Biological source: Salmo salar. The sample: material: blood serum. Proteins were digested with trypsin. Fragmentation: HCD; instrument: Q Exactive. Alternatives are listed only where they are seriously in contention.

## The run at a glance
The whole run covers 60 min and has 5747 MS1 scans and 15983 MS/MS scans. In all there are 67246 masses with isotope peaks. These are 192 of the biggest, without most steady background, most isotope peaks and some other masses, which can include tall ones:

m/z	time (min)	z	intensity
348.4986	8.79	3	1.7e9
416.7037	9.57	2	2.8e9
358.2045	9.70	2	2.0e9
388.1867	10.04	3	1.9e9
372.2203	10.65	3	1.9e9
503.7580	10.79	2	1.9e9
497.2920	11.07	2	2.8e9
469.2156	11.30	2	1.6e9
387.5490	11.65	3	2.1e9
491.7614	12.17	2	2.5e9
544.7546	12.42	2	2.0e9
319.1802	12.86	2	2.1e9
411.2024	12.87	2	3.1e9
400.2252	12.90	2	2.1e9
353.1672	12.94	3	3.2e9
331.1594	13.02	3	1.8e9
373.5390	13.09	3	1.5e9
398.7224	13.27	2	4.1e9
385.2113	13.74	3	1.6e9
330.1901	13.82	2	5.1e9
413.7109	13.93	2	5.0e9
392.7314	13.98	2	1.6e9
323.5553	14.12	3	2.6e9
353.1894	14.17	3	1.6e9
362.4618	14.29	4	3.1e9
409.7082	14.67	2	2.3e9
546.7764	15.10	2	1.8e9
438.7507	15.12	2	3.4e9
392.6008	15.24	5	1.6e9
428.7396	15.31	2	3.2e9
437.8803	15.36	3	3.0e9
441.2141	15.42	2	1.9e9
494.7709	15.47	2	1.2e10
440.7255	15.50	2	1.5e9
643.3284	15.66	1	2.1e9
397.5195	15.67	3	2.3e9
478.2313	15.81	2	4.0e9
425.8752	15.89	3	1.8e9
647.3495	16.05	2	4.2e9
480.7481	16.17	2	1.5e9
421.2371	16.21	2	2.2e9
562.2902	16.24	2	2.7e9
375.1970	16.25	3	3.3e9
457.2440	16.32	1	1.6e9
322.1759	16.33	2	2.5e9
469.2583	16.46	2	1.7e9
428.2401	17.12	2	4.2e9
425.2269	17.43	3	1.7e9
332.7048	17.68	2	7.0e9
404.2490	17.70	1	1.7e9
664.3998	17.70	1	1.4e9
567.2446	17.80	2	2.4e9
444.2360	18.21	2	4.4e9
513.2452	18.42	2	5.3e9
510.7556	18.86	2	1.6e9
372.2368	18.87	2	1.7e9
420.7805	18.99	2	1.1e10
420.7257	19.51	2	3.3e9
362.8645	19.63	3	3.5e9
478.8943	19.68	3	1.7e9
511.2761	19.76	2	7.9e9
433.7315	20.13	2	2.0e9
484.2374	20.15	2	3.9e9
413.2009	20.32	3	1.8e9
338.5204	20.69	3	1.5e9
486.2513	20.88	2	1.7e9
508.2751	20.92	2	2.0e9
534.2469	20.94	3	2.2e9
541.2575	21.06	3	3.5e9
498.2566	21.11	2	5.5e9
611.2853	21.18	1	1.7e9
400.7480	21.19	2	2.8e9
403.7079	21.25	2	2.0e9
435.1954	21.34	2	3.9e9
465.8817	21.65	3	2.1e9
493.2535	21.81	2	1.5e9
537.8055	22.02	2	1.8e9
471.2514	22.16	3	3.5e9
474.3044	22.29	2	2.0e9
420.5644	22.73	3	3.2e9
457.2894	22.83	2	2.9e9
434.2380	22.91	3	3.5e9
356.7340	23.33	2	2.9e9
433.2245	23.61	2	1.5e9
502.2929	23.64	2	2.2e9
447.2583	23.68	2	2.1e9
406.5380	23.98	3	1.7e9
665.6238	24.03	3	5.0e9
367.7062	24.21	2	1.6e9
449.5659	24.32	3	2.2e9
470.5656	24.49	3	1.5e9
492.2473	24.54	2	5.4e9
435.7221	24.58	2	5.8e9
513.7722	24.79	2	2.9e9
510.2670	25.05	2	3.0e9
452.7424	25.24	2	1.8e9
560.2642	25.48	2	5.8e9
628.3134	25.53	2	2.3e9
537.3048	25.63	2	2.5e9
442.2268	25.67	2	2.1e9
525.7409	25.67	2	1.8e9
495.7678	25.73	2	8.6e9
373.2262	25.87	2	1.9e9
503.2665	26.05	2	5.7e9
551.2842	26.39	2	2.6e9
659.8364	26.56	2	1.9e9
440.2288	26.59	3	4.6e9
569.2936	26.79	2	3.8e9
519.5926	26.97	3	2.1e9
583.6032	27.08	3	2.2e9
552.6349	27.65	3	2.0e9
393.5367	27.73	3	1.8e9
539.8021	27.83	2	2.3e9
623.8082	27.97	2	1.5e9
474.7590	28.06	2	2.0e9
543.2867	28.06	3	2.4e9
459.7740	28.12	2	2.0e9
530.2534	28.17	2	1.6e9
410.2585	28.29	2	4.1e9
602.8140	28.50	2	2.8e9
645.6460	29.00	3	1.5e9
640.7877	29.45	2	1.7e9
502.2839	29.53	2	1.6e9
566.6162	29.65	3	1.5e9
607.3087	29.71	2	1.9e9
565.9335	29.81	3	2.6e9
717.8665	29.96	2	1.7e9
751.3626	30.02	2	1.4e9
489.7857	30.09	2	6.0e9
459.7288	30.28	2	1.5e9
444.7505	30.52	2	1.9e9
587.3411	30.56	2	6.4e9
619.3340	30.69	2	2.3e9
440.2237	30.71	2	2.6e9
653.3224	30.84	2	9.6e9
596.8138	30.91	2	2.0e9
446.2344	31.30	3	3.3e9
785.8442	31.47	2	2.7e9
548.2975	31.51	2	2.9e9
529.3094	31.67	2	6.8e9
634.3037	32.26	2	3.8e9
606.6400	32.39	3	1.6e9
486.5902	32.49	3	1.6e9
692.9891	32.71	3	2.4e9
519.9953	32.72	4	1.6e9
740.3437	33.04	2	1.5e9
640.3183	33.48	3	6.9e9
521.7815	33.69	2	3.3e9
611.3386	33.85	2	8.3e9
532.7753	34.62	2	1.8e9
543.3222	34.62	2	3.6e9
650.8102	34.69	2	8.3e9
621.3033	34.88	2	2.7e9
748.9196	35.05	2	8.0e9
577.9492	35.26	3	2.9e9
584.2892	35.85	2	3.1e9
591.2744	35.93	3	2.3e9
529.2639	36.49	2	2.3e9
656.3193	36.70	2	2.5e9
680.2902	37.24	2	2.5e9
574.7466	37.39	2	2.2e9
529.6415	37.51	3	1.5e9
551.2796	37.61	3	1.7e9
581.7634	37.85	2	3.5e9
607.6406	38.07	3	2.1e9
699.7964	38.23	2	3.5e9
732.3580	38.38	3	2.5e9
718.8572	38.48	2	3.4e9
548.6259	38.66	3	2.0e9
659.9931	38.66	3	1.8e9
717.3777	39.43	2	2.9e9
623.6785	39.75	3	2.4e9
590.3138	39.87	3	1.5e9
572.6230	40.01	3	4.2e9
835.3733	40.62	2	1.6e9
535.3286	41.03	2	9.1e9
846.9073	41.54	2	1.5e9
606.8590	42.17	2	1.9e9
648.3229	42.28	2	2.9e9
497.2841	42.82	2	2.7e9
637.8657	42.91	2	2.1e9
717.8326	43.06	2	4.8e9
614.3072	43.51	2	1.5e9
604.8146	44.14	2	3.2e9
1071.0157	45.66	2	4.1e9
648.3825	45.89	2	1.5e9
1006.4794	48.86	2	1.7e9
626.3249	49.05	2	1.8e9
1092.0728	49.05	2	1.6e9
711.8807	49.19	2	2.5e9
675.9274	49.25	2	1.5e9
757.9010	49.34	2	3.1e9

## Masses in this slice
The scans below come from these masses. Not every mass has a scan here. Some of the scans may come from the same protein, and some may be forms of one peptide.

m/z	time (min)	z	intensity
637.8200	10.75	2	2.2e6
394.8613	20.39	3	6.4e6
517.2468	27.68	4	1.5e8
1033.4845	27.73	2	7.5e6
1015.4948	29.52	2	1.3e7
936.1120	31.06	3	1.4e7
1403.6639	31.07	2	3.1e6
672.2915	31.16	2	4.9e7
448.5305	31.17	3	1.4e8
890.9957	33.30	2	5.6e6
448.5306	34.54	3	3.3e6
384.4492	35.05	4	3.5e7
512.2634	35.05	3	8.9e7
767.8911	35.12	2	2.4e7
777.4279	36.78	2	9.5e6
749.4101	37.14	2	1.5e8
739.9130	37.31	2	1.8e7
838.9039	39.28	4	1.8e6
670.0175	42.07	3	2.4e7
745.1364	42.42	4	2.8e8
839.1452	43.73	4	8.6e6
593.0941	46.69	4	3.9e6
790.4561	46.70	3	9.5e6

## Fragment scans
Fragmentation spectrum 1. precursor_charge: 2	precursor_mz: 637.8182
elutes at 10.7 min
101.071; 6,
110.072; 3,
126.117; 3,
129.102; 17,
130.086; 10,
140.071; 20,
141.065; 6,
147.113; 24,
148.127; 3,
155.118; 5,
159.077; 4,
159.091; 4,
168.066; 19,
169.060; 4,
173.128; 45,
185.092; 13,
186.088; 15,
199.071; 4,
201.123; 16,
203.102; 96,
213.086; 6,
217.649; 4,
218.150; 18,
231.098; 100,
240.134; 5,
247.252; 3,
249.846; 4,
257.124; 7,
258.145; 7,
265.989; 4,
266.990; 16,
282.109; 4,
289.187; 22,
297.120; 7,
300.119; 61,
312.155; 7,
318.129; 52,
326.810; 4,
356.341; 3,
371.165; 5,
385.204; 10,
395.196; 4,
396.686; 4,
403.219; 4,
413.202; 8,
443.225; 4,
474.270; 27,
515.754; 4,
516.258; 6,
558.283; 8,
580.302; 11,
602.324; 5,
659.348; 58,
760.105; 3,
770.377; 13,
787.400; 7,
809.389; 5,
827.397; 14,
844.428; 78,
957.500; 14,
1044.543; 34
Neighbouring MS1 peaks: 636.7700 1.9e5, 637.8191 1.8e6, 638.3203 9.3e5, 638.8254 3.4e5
Matched peaks:
147.11 y1 +K
218.15 y2 +A
289.19 y3 +A
474.27 y5 +GQ
602.32 y6 +Q
659.35 y7 +G
787.40 y8 +Q
844.43 y9 +G
1044.54 y11 +SL
231.10 b2 +TE
318.13 b3 +S
129.10 y1-18
130.09 y1-17
201.12 y2-17
770.38 y8-17
827.40 y9-17
213.09 b2-18
300.12 b3-18
413.20 b4-18
203.10 a2
186.09 internal GQ
240.13 internal SLG-18
257.12 internal GQA
258.15 internal SLG
371.17 internal GQGQ
101.07 Q immonium
Possible identities:
* TESLGQGQGQAAK (confidence 0.99)
Protein: Apolipoprotein A-II (LOC106605687, A0A1S3RYP1)

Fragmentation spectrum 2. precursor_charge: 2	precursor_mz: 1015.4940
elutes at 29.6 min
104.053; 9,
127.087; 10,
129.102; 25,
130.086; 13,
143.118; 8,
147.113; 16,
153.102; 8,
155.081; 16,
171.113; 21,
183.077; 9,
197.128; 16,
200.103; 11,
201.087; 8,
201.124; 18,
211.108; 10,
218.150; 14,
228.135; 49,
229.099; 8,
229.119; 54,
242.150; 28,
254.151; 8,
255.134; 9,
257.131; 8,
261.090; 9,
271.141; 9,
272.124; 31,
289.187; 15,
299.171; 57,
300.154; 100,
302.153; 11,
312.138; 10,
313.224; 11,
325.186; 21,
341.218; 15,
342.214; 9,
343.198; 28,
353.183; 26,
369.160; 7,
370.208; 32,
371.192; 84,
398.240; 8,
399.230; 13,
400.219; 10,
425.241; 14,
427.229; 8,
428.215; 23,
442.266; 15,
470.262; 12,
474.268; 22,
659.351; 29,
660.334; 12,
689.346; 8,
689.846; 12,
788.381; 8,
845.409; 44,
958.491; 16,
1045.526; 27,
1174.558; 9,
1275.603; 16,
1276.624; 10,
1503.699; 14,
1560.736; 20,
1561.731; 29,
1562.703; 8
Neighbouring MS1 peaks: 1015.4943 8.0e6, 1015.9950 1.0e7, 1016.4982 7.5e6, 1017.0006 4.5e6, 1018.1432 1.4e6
Matched peaks:
147.11 y1 +K
218.15 y2 +A
289.19 y3 +A
474.27 y5 +GQ
659.35 y7 +GQ
788.38 y8 +E
845.41 y9 +G
958.49 y10 +L
1045.53 y11 +S
1174.56 y12 +E
1275.60 y13 +T
1503.70 y15 +PM
1560.74 y16 +G
229.12 b2 +VQ(deam)
300.15 b3 +A
371.19 b4 +A
470.26 b5 +V
129.10 y1-18
130.09 y1-17
400.22 y4-17
211.11 b2-18
353.18 b4-18
201.12 a2
343.20 a4
442.27 a5
127.09 internal GP-28
143.12 internal AV-28
155.08 internal GP
171.11 internal AV
200.10 internal QA
201.09 internal Q(deam)A
228.14 internal AVG
229.10 internal PM
242.15 internal AAV
254.15 internal VGP
271.14 internal QAA
272.12 internal Q(deam)AA
299.17 internal AAVG
325.19 internal AVGP
104.05 M immonium
1561.73 y16 isotope
Possible identities:
* VQ(deam)AAVGPMTESLGEGQGQAAK (confidence 0.80)
Protein: Apolipoprotein A-II (LOC106605687, A0A1S3RYP1) (or a close relative), if the peptide is right

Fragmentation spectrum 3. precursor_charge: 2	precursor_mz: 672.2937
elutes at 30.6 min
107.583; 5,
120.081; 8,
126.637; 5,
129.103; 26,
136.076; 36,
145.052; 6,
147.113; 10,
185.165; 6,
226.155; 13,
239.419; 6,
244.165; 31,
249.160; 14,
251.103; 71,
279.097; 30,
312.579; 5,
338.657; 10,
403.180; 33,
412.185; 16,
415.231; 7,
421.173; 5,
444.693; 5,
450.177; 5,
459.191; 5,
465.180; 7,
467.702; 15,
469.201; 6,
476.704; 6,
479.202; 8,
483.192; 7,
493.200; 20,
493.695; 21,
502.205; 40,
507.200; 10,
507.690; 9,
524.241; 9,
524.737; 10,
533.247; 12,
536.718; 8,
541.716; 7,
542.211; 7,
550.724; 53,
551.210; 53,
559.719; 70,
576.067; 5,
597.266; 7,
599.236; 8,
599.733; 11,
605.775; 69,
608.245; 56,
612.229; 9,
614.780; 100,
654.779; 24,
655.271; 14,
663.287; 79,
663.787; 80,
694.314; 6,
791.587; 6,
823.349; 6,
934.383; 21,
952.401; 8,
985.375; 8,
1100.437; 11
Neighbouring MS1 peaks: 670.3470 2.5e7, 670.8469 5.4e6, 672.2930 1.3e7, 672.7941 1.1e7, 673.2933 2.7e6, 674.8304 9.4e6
Matched peaks:
147.11 y1 +K
244.17 y2 +P
415.23 y4 +GN
823.35 y7 +E(ca)LQ
412.19 y7^2+
952.40 y8 +E
476.70 y8^2+
533.25 y9^2+ +I
614.78 y10^2+ +Y
279.10 b2 +DY
129.10 y1-18
226.16 y2-18
403.18 y7-18^2+
934.38 y8-18
467.70 y8-18^2+
524.24 y9-18^2+
524.74 y9-17^2+
605.78 y10-18^2+
251.10 a2
663.29 p-18^2+
663.79 p-17^2+
136.08 Y immonium
Possible identities:
* DYIEELQGNPK + a calcium ion in place of two protons (+37.947 Da) (site open) (confidence 0.90)
Protein: Apolipoprotein A-II (LOC106605687, A0A1S3RYP1)

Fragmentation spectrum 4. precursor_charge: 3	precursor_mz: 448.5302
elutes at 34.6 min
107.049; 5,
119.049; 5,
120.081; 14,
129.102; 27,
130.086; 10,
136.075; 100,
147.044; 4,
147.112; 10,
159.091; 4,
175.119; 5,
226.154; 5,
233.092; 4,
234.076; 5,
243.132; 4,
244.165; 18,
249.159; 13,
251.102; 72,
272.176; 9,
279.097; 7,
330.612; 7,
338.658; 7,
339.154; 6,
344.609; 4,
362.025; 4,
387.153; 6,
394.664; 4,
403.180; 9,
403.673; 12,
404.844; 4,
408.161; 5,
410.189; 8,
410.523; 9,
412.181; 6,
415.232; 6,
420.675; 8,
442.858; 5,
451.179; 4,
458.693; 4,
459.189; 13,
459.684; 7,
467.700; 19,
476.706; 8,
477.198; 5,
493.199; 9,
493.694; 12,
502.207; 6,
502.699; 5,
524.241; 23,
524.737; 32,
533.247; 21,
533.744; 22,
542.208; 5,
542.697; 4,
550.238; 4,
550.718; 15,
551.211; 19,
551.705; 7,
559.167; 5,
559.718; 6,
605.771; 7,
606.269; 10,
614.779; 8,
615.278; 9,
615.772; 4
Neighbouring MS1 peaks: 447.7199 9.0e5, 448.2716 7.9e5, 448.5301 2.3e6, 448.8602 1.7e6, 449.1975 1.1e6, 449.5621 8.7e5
Same neutral mass as scan 3, in a different charge state, but 4 min later. A modification may sit on another residue here, which would move the fragments between the two sites. The peaks in common include scan 3's b2, y1, y2, y4, y8^2+, y9^2+ and y10^2+.
Matched peaks:
147.11 y1 +K
244.17 y2 +P
415.23 y4 +GN
476.71 y8^2+
533.25 y9^2+ +I
614.78 y10^2+ +Y
410.19 y10^3+
279.10 b2 +DY
559.17 b4 +IE(ca)
129.10 y1-18
130.09 y1-17
226.15 y2-18
467.70 y8-18^2+
524.24 y9-18^2+
524.74 y9-17^2+
605.77 y10-18^2+
606.27 y10-17^2+
251.10 a2
442.86 p-17^3+
243.13 internal EL
136.08 Y immonium
410.52 y10^3+ isotope
533.74 y9^2+ isotope
615.28 y10^2+ isotope
Possible identities:
* DYIEELQGNPK and a calcium ion in place of two protons (+37.947 Da), position not fixed by the fragments (confidence 0.90)
Protein: Apolipoprotein A-II (LOC106605687, A0A1S3RYP1)

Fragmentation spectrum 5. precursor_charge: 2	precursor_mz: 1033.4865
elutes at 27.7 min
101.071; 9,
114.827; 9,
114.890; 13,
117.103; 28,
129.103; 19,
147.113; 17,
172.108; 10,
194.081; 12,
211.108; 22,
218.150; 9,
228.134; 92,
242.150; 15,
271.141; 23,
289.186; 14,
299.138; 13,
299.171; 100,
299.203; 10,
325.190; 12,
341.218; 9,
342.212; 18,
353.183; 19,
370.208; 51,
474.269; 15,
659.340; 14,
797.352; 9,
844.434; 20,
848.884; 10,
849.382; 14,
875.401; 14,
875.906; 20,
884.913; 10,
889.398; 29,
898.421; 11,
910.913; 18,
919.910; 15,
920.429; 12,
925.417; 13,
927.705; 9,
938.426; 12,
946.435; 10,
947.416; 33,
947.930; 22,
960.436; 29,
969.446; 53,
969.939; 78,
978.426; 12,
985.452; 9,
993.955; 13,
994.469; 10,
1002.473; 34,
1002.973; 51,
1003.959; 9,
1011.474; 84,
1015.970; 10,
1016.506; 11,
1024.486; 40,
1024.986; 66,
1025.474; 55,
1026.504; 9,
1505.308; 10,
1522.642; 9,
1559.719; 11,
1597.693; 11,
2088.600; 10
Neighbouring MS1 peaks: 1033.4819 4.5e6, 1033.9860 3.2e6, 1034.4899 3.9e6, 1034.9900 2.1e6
Relative to scan 1, this peptide measures about 791.34 Da heavier. The peaks in common include that scan's y1, y2, y3, y5, y7 and y9.
Matched peaks:
147.11 y1 +K
218.15 y2 +A
289.19 y3 +A
474.27 y5 +GQ
659.34 y7 +GQ
844.43 y9 +GQ
1597.69 y16
848.88 y17^2+ +V
919.91 y19^2+ +AA
228.13 b2 +VQ
299.17 b3 +A
370.21 b4 +A
129.10 y1-18
1522.64 y15-18
875.40 y18-18^2+
910.91 y19-18^2+
211.11 b2-17
353.18 b4-17
342.21 a4
1024.49 p-18^2+
1024.99 p-17^2+
242.15 internal AAV
271.14 internal QAA
325.19 internal AVGP
101.07 Q immonium
849.38 y17^2+ isotope
875.91 y18-18^2+ isotope
Possible identities:
* VQAAVGPMTESLGQGQGQAAK and a calcium ion in place of two protons (+37.947 Da), position not fixed by the fragments (confidence 0.90)
Protein: Apolipoprotein A-II (LOC106605687, A0A1S3RYP1)

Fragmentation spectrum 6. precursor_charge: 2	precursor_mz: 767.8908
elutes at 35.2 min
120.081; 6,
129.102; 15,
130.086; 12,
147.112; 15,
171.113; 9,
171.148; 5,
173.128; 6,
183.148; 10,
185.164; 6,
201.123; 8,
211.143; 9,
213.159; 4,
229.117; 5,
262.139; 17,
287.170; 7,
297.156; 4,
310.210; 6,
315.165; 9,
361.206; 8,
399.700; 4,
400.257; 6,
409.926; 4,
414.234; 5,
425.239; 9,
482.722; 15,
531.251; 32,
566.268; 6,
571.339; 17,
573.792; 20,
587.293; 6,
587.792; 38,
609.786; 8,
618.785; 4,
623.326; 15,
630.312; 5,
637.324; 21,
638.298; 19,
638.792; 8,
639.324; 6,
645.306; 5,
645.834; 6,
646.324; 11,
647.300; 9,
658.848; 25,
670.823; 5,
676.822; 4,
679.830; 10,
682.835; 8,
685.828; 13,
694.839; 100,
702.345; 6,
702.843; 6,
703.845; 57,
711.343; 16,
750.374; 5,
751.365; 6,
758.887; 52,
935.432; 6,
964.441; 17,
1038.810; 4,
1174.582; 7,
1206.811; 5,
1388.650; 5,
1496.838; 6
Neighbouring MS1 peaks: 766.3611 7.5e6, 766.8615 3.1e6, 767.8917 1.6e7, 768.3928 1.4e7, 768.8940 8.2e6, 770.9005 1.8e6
Matched peaks:
147.11 y1 +K
262.14 y2 +D
361.21 y3 +V
571.34 y5 +PL
639.32 y12^2+
682.84 y13^2+ +S
711.34 y14^2+ +G
171.11 b2 +IG
315.17 b4 +SG
964.44 b10
1174.58 b12 +PL
1388.65 b14 +VD
129.10 y1-18
130.09 y1-17
630.31 y12-18^2+
702.35 y14-18^2+
702.84 y14-17^2+
297.16 b4-18
287.17 a4
758.89 p-18^2+
310.21 internal PLV
425.24 internal PLVD
Possible identities:
* IGSGLVQEAAPLVDK + a calcium ion in place of two protons (+37.947 Da) (site open) (confidence 0.90)
Protein: Apolipoprotein A-II (LOC106605687, A0A1S3RYP1)

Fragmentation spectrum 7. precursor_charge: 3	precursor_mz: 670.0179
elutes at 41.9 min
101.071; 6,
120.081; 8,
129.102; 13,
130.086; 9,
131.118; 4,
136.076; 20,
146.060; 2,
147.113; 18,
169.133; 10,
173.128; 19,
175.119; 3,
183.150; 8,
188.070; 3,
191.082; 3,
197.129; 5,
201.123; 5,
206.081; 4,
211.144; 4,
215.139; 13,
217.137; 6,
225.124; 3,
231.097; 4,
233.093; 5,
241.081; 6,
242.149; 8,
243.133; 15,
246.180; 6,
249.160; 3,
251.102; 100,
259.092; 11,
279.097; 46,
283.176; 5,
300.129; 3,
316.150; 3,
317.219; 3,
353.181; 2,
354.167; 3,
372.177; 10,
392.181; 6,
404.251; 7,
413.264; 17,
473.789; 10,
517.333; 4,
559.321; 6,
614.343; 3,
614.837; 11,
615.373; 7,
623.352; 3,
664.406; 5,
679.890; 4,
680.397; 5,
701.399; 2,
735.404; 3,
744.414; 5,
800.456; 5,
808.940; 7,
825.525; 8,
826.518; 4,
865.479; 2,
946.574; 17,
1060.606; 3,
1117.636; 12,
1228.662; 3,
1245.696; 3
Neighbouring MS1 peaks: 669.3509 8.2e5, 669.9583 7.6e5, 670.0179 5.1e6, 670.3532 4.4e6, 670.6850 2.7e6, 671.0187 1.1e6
Relative to scan 3, the neutral mass is about 664.46 Da heavier. Recurring here: scan 3's b2 and y1. Shifted by that mass, divided by the ion's charge: scan 3's y7^2+ to 744.41 (y13^2+ here), y8^2+ to 808.94 (y14^2+ here), y9^2+ to 865.48 (y15^2+ here).
Matched peaks:
147.11 y1 +K
246.18 y2 +V
317.22 y3 +A
404.25 y4 +S
517.33 y5 +L
664.41 y6 +F
946.57 y8 +PK(cam)
473.79 y8^2+
1060.61 y9 +N
1117.64 y10 +G
559.32 y10^2+
1245.70 y11 +Q
623.35 y11^2+
679.89 y12^2+ +L
744.41 y13^2+ +E
808.94 y14^2+ +E
865.48 y15^2+ +I
279.10 b2 +DY
392.18 b3 +I
129.10 y1-18
130.09 y1-17
1228.66 y11-17
614.34 y11-18^2+
614.84 y11-17^2+
735.40 y13-18^2+
251.10 a2
173.13 internal LS-28
201.12 internal LS
215.14 internal IE-28
225.12 internal IE-18
231.10 internal EE-28
241.08 internal EE-18
242.15 internal LQ
243.13 internal IE
259.09 internal EE
283.18 internal PK(cam)
300.13 internal QGN
354.17 internal IEE-18
372.18 internal IEE
701.40 internal PK(cam)FLSA
101.07 Q immonium
120.08 F immonium
136.08 Y immonium
680.40 y12^2+ isotope
Possible identities:
* DYIEELQGNPK(cam)FLSAVK (confidence 0.75)
Protein: Apolipoprotein A-II (LOC106605687, A0A1S3RYP1), if the peptide is right

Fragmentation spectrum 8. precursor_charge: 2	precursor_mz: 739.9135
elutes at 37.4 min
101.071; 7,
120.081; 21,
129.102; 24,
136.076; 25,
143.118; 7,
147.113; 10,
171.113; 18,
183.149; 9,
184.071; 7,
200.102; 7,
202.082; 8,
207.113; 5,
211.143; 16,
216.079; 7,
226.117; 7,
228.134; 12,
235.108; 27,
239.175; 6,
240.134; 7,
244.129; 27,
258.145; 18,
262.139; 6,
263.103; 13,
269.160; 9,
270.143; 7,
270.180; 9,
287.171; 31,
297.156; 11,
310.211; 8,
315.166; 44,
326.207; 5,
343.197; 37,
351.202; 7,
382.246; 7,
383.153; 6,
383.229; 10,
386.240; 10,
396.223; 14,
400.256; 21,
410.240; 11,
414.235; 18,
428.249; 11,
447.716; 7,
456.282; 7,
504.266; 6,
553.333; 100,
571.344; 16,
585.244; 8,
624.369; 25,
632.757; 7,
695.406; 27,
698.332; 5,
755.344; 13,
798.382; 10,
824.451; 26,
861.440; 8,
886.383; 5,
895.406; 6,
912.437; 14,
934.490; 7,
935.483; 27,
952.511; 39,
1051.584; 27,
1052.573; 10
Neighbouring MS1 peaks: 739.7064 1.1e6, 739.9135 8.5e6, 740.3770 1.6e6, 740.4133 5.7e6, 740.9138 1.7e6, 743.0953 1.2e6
Matched peaks: no ion series assigned
Possible identities: not identified

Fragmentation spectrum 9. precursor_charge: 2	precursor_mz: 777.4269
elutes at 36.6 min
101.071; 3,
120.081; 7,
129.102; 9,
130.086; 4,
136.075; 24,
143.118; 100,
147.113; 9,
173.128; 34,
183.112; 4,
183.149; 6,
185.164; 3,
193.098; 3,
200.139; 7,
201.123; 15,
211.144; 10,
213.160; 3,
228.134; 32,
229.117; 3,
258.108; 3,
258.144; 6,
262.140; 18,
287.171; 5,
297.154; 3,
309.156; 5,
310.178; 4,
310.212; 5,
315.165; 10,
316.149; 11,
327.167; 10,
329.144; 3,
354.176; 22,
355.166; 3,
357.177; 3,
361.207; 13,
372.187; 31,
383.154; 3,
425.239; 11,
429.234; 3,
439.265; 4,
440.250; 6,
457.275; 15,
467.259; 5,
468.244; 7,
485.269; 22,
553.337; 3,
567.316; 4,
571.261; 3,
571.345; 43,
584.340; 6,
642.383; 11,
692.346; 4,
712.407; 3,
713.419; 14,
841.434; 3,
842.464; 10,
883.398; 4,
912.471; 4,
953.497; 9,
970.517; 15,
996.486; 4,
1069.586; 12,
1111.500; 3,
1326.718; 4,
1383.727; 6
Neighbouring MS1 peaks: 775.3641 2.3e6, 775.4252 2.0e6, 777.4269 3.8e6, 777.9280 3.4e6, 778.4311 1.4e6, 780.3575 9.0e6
Compared with scan 6, this peptide measures about 19.07 Da heavier. Recurring here: scan 6's y1, y2, y3 and y5.
Matched peaks:
147.11 y1 +K
262.14 y2 +D
361.21 y3 +V
571.35 y5 +PL
642.38 y6 +A
713.42 y7 +A
842.46 y8 +E
970.52 y9 +Q
1069.59 y10 +V
1326.72 y13 +SGL
228.13 b2 +(cam)-IG
315.17 b3 +S
372.19 b4 +G
485.27 b5 +L
584.34 b6 +V
712.41 b7 +Q
841.43 b8 +E
912.47 b9 +A
129.10 y1-18
130.09 y1-17
553.34 y5-18
953.50 y9-17
297.15 b3-18
354.18 b4-18
467.26 b5-18
143.12 a1
200.14 a2
287.17 a3
457.28 a5
183.15 internal PL-28
185.16 internal LV-28
211.14 internal PL
213.16 internal LV
258.11 internal QE
258.14 internal SGL
310.21 internal PLV
329.14 internal QEA
357.18 internal VQE
425.24 internal PLVD
101.07 Q immonium
Possible identities:
* (cam)-IGSGLVQEAAPLVDK (confidence 0.55)
Protein: Apolipoprotein A-II (LOC106605687, A0A1S3RYP1), if the peptide is right

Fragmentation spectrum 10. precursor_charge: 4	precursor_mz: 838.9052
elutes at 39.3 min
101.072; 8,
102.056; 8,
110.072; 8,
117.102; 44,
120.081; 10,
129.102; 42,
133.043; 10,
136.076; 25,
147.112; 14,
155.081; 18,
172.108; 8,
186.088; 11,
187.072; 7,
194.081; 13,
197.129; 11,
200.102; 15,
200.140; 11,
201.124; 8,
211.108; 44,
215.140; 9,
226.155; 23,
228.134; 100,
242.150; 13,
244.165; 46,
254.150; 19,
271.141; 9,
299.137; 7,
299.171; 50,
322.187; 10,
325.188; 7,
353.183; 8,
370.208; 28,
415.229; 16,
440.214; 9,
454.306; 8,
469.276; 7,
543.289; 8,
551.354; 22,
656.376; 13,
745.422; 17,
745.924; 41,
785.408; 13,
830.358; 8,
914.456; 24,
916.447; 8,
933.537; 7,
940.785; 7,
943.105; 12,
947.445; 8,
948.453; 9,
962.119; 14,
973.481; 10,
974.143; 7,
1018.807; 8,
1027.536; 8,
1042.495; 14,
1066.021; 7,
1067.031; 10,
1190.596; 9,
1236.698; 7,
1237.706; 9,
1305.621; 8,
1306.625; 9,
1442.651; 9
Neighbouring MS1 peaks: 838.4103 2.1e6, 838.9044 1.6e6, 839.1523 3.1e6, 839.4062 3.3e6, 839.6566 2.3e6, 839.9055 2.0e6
Compared with scan 5, the neutral mass is about 1286.63 Da heavier. Recurring here: that scan's b2, b3, b4 and y1.
Matched peaks:
147.11 y1 +K
244.17 y2 +P
415.23 y4 +GN
543.29 y5 +Q
656.38 y6 +L
785.41 y7 +E
914.46 y8 +E
1027.54 y9 +I
1190.60 y10 +Y
1305.62 y11 +D
973.48 y18^2+
1066.02 y20^2+ +GQ
943.11 y26^3+
1442.65 y27^2+ +G
962.12 y27^3+
1018.81 y29^3+ +AV
1042.50 y30^3+ +A
228.13 b2 +VQ
299.17 b3 +A
370.21 b4 +A
469.28 b5 +V
129.10 y1-18
226.16 y2-18
211.11 b2-17
353.18 b4-17
200.14 a2
155.08 internal GP
172.11 internal QA-28
186.09 internal GQ
200.10 internal QA
201.12 internal SL
242.15 internal LQ
254.15 internal VGP
271.14 internal QAA
325.19 internal AVGP
101.07 Q immonium
102.06 E immonium
136.08 Y immonium
1306.63 y11 isotope
Possible identities:
* VQAAVGPM(ox)TESLGQGQGQAAKDYIEELQGNPK with a sodium ion in place of a proton (+21.982 Da) (unlocalised) (confidence 0.80)
* VQAAVGP(ox)MTESLGQGQGQAAKDYIEELQGNPK, carrying a sodium ion in place of a proton (+21.982 Da) at an undetermined site (confidence 0.10)
Protein: Apolipoprotein A-II (LOC106605687, A0A1S3RYP1)

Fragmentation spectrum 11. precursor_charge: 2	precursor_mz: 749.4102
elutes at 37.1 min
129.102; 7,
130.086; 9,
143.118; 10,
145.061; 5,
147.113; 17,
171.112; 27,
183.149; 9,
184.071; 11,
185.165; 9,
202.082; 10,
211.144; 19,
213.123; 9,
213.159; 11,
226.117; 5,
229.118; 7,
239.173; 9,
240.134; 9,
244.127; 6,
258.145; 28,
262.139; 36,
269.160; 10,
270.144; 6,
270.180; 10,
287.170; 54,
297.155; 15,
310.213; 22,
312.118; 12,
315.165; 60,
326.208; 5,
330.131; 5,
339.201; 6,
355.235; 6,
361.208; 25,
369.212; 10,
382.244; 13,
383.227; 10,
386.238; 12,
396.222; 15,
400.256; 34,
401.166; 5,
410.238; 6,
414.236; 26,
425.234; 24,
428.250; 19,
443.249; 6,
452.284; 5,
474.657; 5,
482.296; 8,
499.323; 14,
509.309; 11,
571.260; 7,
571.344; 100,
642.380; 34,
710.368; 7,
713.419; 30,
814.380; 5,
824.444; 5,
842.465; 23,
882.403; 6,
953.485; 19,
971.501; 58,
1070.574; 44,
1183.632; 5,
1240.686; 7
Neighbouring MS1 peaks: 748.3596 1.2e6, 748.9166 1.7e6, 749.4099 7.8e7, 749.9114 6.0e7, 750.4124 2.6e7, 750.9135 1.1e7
Relative to scan 6, this peptide measures about 36.96 Da lighter. Shared peaks include that scan's b2, b4, y1, y2, y3 and y5.
Matched peaks:
147.11 y1 +K
262.14 y2 +D
361.21 y3 +V
571.34 y5 +PL
642.38 y6 +A
713.42 y7 +A
842.47 y8 +E
971.50 y9 +Q(deam)
1070.57 y10 +V
1240.69 y12 +GL
171.11 b2 +IG
258.15 b3 +S
315.17 b4 +G
428.25 b5 +L
129.10 y1-18
130.09 y1-17
244.13 y2-18
824.44 y8-18
953.49 y9-18
240.13 b3-18
297.16 b4-18
410.24 b5-18
509.31 b6-18
143.12 a2
287.17 a4
400.26 a5
145.06 internal GS
183.15 internal PL-28
184.07 internal GSG-18
185.17 internal LV-28
202.08 internal GSG
211.14 internal PL
213.16 internal LV
229.12 internal VQ(deam)
270.18 internal GLV
310.21 internal PLV
312.12 internal Q(deam)EA-18
330.13 internal Q(deam)EA
401.17 internal Q(deam)EAA
Possible identities:
* IGSGLVQ(deam)EAAPLVDK (confidence 0.99)
Protein: Apolipoprotein A-II (LOC106605687, A0A1S3RYP1)

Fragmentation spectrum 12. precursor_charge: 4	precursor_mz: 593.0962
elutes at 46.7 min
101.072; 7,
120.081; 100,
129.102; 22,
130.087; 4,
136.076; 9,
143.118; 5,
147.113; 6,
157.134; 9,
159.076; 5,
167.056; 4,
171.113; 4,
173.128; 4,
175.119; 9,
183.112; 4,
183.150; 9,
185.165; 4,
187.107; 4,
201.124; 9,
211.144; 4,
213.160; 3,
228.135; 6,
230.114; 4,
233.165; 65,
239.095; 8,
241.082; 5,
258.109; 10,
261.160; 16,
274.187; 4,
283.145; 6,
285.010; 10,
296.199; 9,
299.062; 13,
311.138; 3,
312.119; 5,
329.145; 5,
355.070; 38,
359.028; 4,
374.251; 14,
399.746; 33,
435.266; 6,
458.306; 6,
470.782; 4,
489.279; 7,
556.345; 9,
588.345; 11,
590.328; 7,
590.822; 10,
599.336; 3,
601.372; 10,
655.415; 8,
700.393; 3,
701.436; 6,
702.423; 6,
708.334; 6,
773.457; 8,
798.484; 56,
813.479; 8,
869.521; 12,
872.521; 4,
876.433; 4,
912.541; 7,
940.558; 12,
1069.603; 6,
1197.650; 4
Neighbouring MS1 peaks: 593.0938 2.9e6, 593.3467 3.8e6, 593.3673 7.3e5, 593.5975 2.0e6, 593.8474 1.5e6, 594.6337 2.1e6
Matched peaks:
175.12 y1 +R
374.25 y3 +KA
489.28 y4 +D
588.35 y5 +V
701.44 y6 +L
798.48 y7 +P
399.75 y7^2+
869.52 y8 +A
435.27 y8^2+
940.56 y9 +A
470.78 y9^2+
1069.60 y10 +E
1197.65 y11 +Q
599.34 y11^2+
261.16 b2 +FL
590.33 y11-18^2+
590.82 y11-17^2+
233.17 a2
143.12 internal AV-28
159.08 internal SA
171.11 internal AV
173.13 internal LS-28
183.11 internal LS-18
183.15 internal PL-28
185.17 internal LV-28
201.12 internal LS
211.14 internal PL
213.16 internal LV
228.14 internal VQ
230.11 internal QE-28
258.11 internal QE
311.14 internal QEA-18
329.15 internal QEA
101.07 Q immonium
120.08 F immonium
Possible identities:
* FLSAVKIGSGLVQEAAPLVDKAR (confidence 0.99)
Protein: Apolipoprotein A-II (LOC106605687, A0A1S3RYP1)

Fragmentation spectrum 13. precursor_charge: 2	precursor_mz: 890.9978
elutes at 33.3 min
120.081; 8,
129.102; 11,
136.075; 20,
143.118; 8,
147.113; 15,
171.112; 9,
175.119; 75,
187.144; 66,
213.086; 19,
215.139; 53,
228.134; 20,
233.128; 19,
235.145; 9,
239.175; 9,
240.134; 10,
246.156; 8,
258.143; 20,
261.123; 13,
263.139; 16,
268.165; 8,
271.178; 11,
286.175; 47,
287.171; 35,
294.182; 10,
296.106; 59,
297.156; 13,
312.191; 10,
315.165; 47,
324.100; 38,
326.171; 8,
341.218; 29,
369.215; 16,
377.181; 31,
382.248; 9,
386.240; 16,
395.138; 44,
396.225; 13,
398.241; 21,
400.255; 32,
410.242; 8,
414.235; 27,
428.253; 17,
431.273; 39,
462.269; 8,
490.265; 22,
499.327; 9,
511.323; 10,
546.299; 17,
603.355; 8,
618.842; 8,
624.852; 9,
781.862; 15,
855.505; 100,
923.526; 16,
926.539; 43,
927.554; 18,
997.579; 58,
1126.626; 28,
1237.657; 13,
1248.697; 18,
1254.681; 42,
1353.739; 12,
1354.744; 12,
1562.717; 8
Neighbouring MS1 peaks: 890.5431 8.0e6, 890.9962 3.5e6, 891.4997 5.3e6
Relative to scan 11, the neutral mass is about 283.18 Da heavier. Shared peaks include scan 11's b2, b3, b4 and b5. Shifted by that mass: that scan's y9 to 1254.68 (y11 here), y10 to 1353.74 (y12 here).
Matched peaks:
175.12 y1 +R
246.16 y2 +A
431.27 y3 +K(cam)
546.30 y4 +D
855.51 y7 +PLV
926.54 y8 +A
997.58 y9 +A
1126.63 y10 +E
1254.68 y11 +Q
1353.74 y12 +V
171.11 b2 +IG
258.14 b3 +S
315.17 b4 +G
428.25 b5 +L
1237.66 y11-17
618.84 y11-18^2+
240.13 b3-18
297.16 b4-18
410.24 b5-18
143.12 a2
287.17 a4
400.26 a5
341.22 internal LVQ
398.24 internal GLVQ
1354.74 y12 isotope
Possible identities:
* IGSGLVQEAAPLVDK(cam)AR (confidence 0.75)
Protein: Apolipoprotein A-II (LOC106605687, A0A1S3RYP1), if the peptide is right

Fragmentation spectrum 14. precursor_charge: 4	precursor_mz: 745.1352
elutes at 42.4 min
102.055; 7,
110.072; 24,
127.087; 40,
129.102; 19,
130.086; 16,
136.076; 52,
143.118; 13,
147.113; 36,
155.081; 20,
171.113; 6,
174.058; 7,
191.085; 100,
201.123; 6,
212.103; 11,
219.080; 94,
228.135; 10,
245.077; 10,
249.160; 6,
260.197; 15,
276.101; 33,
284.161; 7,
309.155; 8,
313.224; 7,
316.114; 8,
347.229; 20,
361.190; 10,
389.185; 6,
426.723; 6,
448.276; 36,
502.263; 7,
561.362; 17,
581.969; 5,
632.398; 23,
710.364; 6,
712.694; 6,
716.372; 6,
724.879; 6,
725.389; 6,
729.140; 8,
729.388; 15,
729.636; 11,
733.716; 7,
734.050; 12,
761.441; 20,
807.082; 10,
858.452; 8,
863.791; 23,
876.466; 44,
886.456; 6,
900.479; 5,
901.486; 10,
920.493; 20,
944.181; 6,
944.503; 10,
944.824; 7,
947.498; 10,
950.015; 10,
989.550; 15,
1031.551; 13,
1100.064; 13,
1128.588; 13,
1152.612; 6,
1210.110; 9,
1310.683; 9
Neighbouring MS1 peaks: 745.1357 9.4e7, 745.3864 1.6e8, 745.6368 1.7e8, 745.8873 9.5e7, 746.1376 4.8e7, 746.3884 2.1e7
Matched peaks:
147.11 y1 +K
260.20 y2 +I
347.23 y3 +S
448.28 y4 +T
561.36 y5 +I
632.40 y6 +A
761.44 y7 +E
876.47 y8 +D
989.55 y9 +L
1152.61 y10 +Y
1310.68 y12 +GT
900.48 y16^2+
950.02 y17^2+ +V
1031.55 y18^2+ +Y
733.72 y19^3+ +H
1128.59 y20^2+ +G
1210.11 y21^2+ +Y
807.08 y21^3+
863.79 y23^3+ +GL
901.49 y24^3+ +L
920.49 y25^3+ +G
219.08 b2 +M(ox)A
276.10 b3 +G
389.19 b4 +L
716.37 b13^2+
129.10 y1-18
130.09 y1-17
858.45 y8-18
155.08 b2-64
212.10 b3-64
191.09 a2
361.19 a4
729.14 p-64^4+
143.12 internal GL-28
171.11 internal GL
201.12 internal SI
228.14 internal GLG
245.08 internal DE
316.11 internal DEA
102.06 E immonium
110.07 H immonium
136.08 Y immonium
729.39 p-64^4+ isotope
729.64 p-64^4+ 2nd isotope
734.05 y19^3+ isotope
Possible identities:
* M(ox)AGLGLYGHYVRPHVGTYLDEAITSIK (confidence 0.99)
Protein: Apolipoprotein A-II (LOC106605687, A0A1S3RYP1)

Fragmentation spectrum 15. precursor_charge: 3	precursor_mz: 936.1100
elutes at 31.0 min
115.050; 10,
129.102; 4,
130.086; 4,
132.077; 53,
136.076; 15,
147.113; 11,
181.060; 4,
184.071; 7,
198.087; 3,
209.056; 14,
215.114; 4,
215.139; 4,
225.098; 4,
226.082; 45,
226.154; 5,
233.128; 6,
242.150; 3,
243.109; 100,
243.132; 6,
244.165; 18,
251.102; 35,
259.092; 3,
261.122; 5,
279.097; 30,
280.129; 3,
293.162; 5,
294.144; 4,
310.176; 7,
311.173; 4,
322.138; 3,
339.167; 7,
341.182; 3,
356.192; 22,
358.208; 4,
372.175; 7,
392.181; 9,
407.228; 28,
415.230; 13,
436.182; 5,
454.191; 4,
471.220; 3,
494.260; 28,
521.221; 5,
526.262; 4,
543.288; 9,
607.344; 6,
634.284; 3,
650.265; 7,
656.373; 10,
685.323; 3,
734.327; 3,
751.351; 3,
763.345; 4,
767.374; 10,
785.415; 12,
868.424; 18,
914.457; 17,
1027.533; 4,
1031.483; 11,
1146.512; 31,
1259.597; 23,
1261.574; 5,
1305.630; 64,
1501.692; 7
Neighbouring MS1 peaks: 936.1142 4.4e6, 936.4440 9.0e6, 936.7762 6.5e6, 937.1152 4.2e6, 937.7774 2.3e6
Compared with scan 3, the neutral mass is about 1462.74 Da heavier. Shared peaks include that scan's y1, y2 and y4.
Matched peaks:
147.11 y1 +K
244.17 y2 +P
358.21 y3 +N
415.23 y4 +G
543.29 y5 +Q
656.37 y6 +L
785.42 y7 +E
914.46 y8 +E
1027.53 y9 +I
1305.63 y11 +DY
1501.69 b15
751.35 b15^2+
129.10 y1-18
130.09 y1-17
226.15 y2-18
341.18 y3-17
526.26 y5-17
243.11 internal GQG
372.18 internal IEE
392.18 internal DYI
521.22 internal DYIE
136.08 Y immonium
Possible identities:
* PM(ox)TESLGEGQGQAAKDYIEELQGNPK (confidence 0.85)
Protein: Apolipoprotein A-II (LOC106605687, A0A1S3RYP1) (or a close relative)

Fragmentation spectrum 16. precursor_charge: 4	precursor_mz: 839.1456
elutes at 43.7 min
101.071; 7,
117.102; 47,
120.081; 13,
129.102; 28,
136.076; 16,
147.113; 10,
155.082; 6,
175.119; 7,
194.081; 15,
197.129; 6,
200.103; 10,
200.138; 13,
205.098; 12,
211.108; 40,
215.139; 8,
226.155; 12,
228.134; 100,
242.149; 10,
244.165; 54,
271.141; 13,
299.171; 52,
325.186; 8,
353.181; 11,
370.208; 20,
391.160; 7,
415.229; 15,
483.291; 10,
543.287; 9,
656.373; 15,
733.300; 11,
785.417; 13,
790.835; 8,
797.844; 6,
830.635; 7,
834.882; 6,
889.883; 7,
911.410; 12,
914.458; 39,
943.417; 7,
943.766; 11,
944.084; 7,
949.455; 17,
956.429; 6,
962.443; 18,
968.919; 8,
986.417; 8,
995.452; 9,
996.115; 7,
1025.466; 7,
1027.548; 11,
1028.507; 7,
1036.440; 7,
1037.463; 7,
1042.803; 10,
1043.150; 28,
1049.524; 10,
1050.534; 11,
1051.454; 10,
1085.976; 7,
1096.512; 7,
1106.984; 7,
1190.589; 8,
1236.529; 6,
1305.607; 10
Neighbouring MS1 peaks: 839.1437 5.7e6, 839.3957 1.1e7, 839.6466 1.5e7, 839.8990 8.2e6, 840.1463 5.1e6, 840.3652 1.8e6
Matched peaks:
147.11 y1 +K
244.17 y2 +P
415.23 y4 +GN
543.29 y5 +Q
656.37 y6 +L
785.42 y7 +E
914.46 y8 +E
1027.55 y9 +I
1190.59 y10 +Y
943.42 y26^3+
962.44 y27^3+ +G
995.45 y28^3+ +V
1042.80 y30^3+ +AA
228.13 b2 +VQ
299.17 b3 +A
370.21 b4 +A
129.10 y1-18
226.16 y2-18
211.11 b2-17
353.18 b4-17
200.14 a2
834.88 p-17^4+
155.08 internal GP
200.10 internal QA
242.15 internal LQ
271.14 internal QAA
325.19 internal AVGP
101.07 Q immonium
136.08 Y immonium
Possible identities:
* VQAAVGPMTESLGEGQGQAAKDYIEELQGNPK plus a potassium ion in place of a proton (+37.956 Da), site not determined (confidence 0.40)
Protein: Apolipoprotein A-II (LOC106605687, A0A1S3RYP1) (or a close relative), if the peptide is right

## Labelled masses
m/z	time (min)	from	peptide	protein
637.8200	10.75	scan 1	TESLGQGQGQAAK	Apolipoprotein A-II (A0A1S3RYP1)
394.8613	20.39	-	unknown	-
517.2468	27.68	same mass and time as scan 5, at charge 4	VQAAVGPMTESLGQGQGQAAK, carrying a calcium ion in place of two protons (+37.947 Da) at an undetermined site	Apolipoprotein A-II (A0A1S3RYP1)
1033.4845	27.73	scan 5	VQAAVGPMTESLGQGQGQAAK with a calcium ion in place of two protons (+37.947 Da) (unlocalised)	Apolipoprotein A-II (A0A1S3RYP1)
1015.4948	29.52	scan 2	VQ(deam)AAVGPMTESLGEGQGQAAK (uncertain)	Apolipoprotein A-II (A0A1S3RYP1) (or a close relative), if the peptide is right
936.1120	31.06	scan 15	PM(ox)TESLGEGQGQAAKDYIEELQGNPK	Apolipoprotein A-II (A0A1S3RYP1) (or a close relative)
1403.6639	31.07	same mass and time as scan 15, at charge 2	PM(ox)TESLGEGQGQAAKDYIEELQGNPK	Apolipoprotein A-II (A0A1S3RYP1) (or a close relative)
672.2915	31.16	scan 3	DYIEELQGNPK with a calcium ion in place of two protons (+37.947 Da); the site is not settled	Apolipoprotein A-II (A0A1S3RYP1)
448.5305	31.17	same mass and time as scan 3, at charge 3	DYIEELQGNPK, carrying a calcium ion in place of two protons (+37.947 Da) at an undetermined site	Apolipoprotein A-II (A0A1S3RYP1)
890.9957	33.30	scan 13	IGSGLVQEAAPLVDK(cam)AR (uncertain)	Apolipoprotein A-II (A0A1S3RYP1), if the peptide is right
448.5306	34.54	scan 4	DYIEELQGNPK plus a calcium ion in place of two protons (+37.947 Da), site not determined	Apolipoprotein A-II (A0A1S3RYP1)
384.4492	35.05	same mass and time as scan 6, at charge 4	IGSGLVQEAAPLVDK and a calcium ion in place of two protons (+37.947 Da), position not fixed by the fragments	Apolipoprotein A-II (A0A1S3RYP1)
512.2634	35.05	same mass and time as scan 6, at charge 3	IGSGLVQEAAPLVDK with a calcium ion in place of two protons (+37.947 Da) (unlocalised)	Apolipoprotein A-II (A0A1S3RYP1)
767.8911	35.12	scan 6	IGSGLVQEAAPLVDK and a calcium ion in place of two protons (+37.947 Da), position not fixed by the fragments	Apolipoprotein A-II (A0A1S3RYP1)
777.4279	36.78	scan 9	(cam)-IGSGLVQEAAPLVDK (uncertain)	Apolipoprotein A-II (A0A1S3RYP1), if the peptide is right
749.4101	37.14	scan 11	IGSGLVQ(deam)EAAPLVDK	Apolipoprotein A-II (A0A1S3RYP1)
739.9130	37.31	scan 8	unknown	-
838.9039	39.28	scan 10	VQAAVGPM(ox)TESLGQGQGQAAKDYIEELQGNPK plus a sodium ion in place of a proton (+21.982 Da), site not determined (site uncertain)	Apolipoprotein A-II (A0A1S3RYP1)
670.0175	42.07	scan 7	DYIEELQGNPK(cam)FLSAVK (uncertain)	Apolipoprotein A-II (A0A1S3RYP1), if the peptide is right
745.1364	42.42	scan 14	M(ox)AGLGLYGHYVRPHVGTYLDEAITSIK	Apolipoprotein A-II (A0A1S3RYP1)
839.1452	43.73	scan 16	VQAAVGPMTESLGEGQGQAAKDYIEELQGNPK with a potassium ion in place of a proton (+37.956 Da) (unlocalised) (only a guess)	Apolipoprotein A-II (A0A1S3RYP1) (or a close relative), if the peptide is right
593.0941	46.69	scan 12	FLSAVKIGSGLVQEAAPLVDKAR	Apolipoprotein A-II (A0A1S3RYP1)
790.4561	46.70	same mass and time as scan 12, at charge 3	FLSAVKIGSGLVQEAAPLVDKAR	Apolipoprotein A-II (A0A1S3RYP1)

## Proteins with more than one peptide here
- Scans 1, 3, 4, 5, 6, 10, 11, 12, 14 and 15: 8 peptides of Apolipoprotein A-II (LOC106605687, A0A1S3RYP1). These scans cover residues 93-174 of its 185 residues. 1 of the peptides could also come from a close relative. Scans 2, 7, 9, 13 and 16 may belong here too.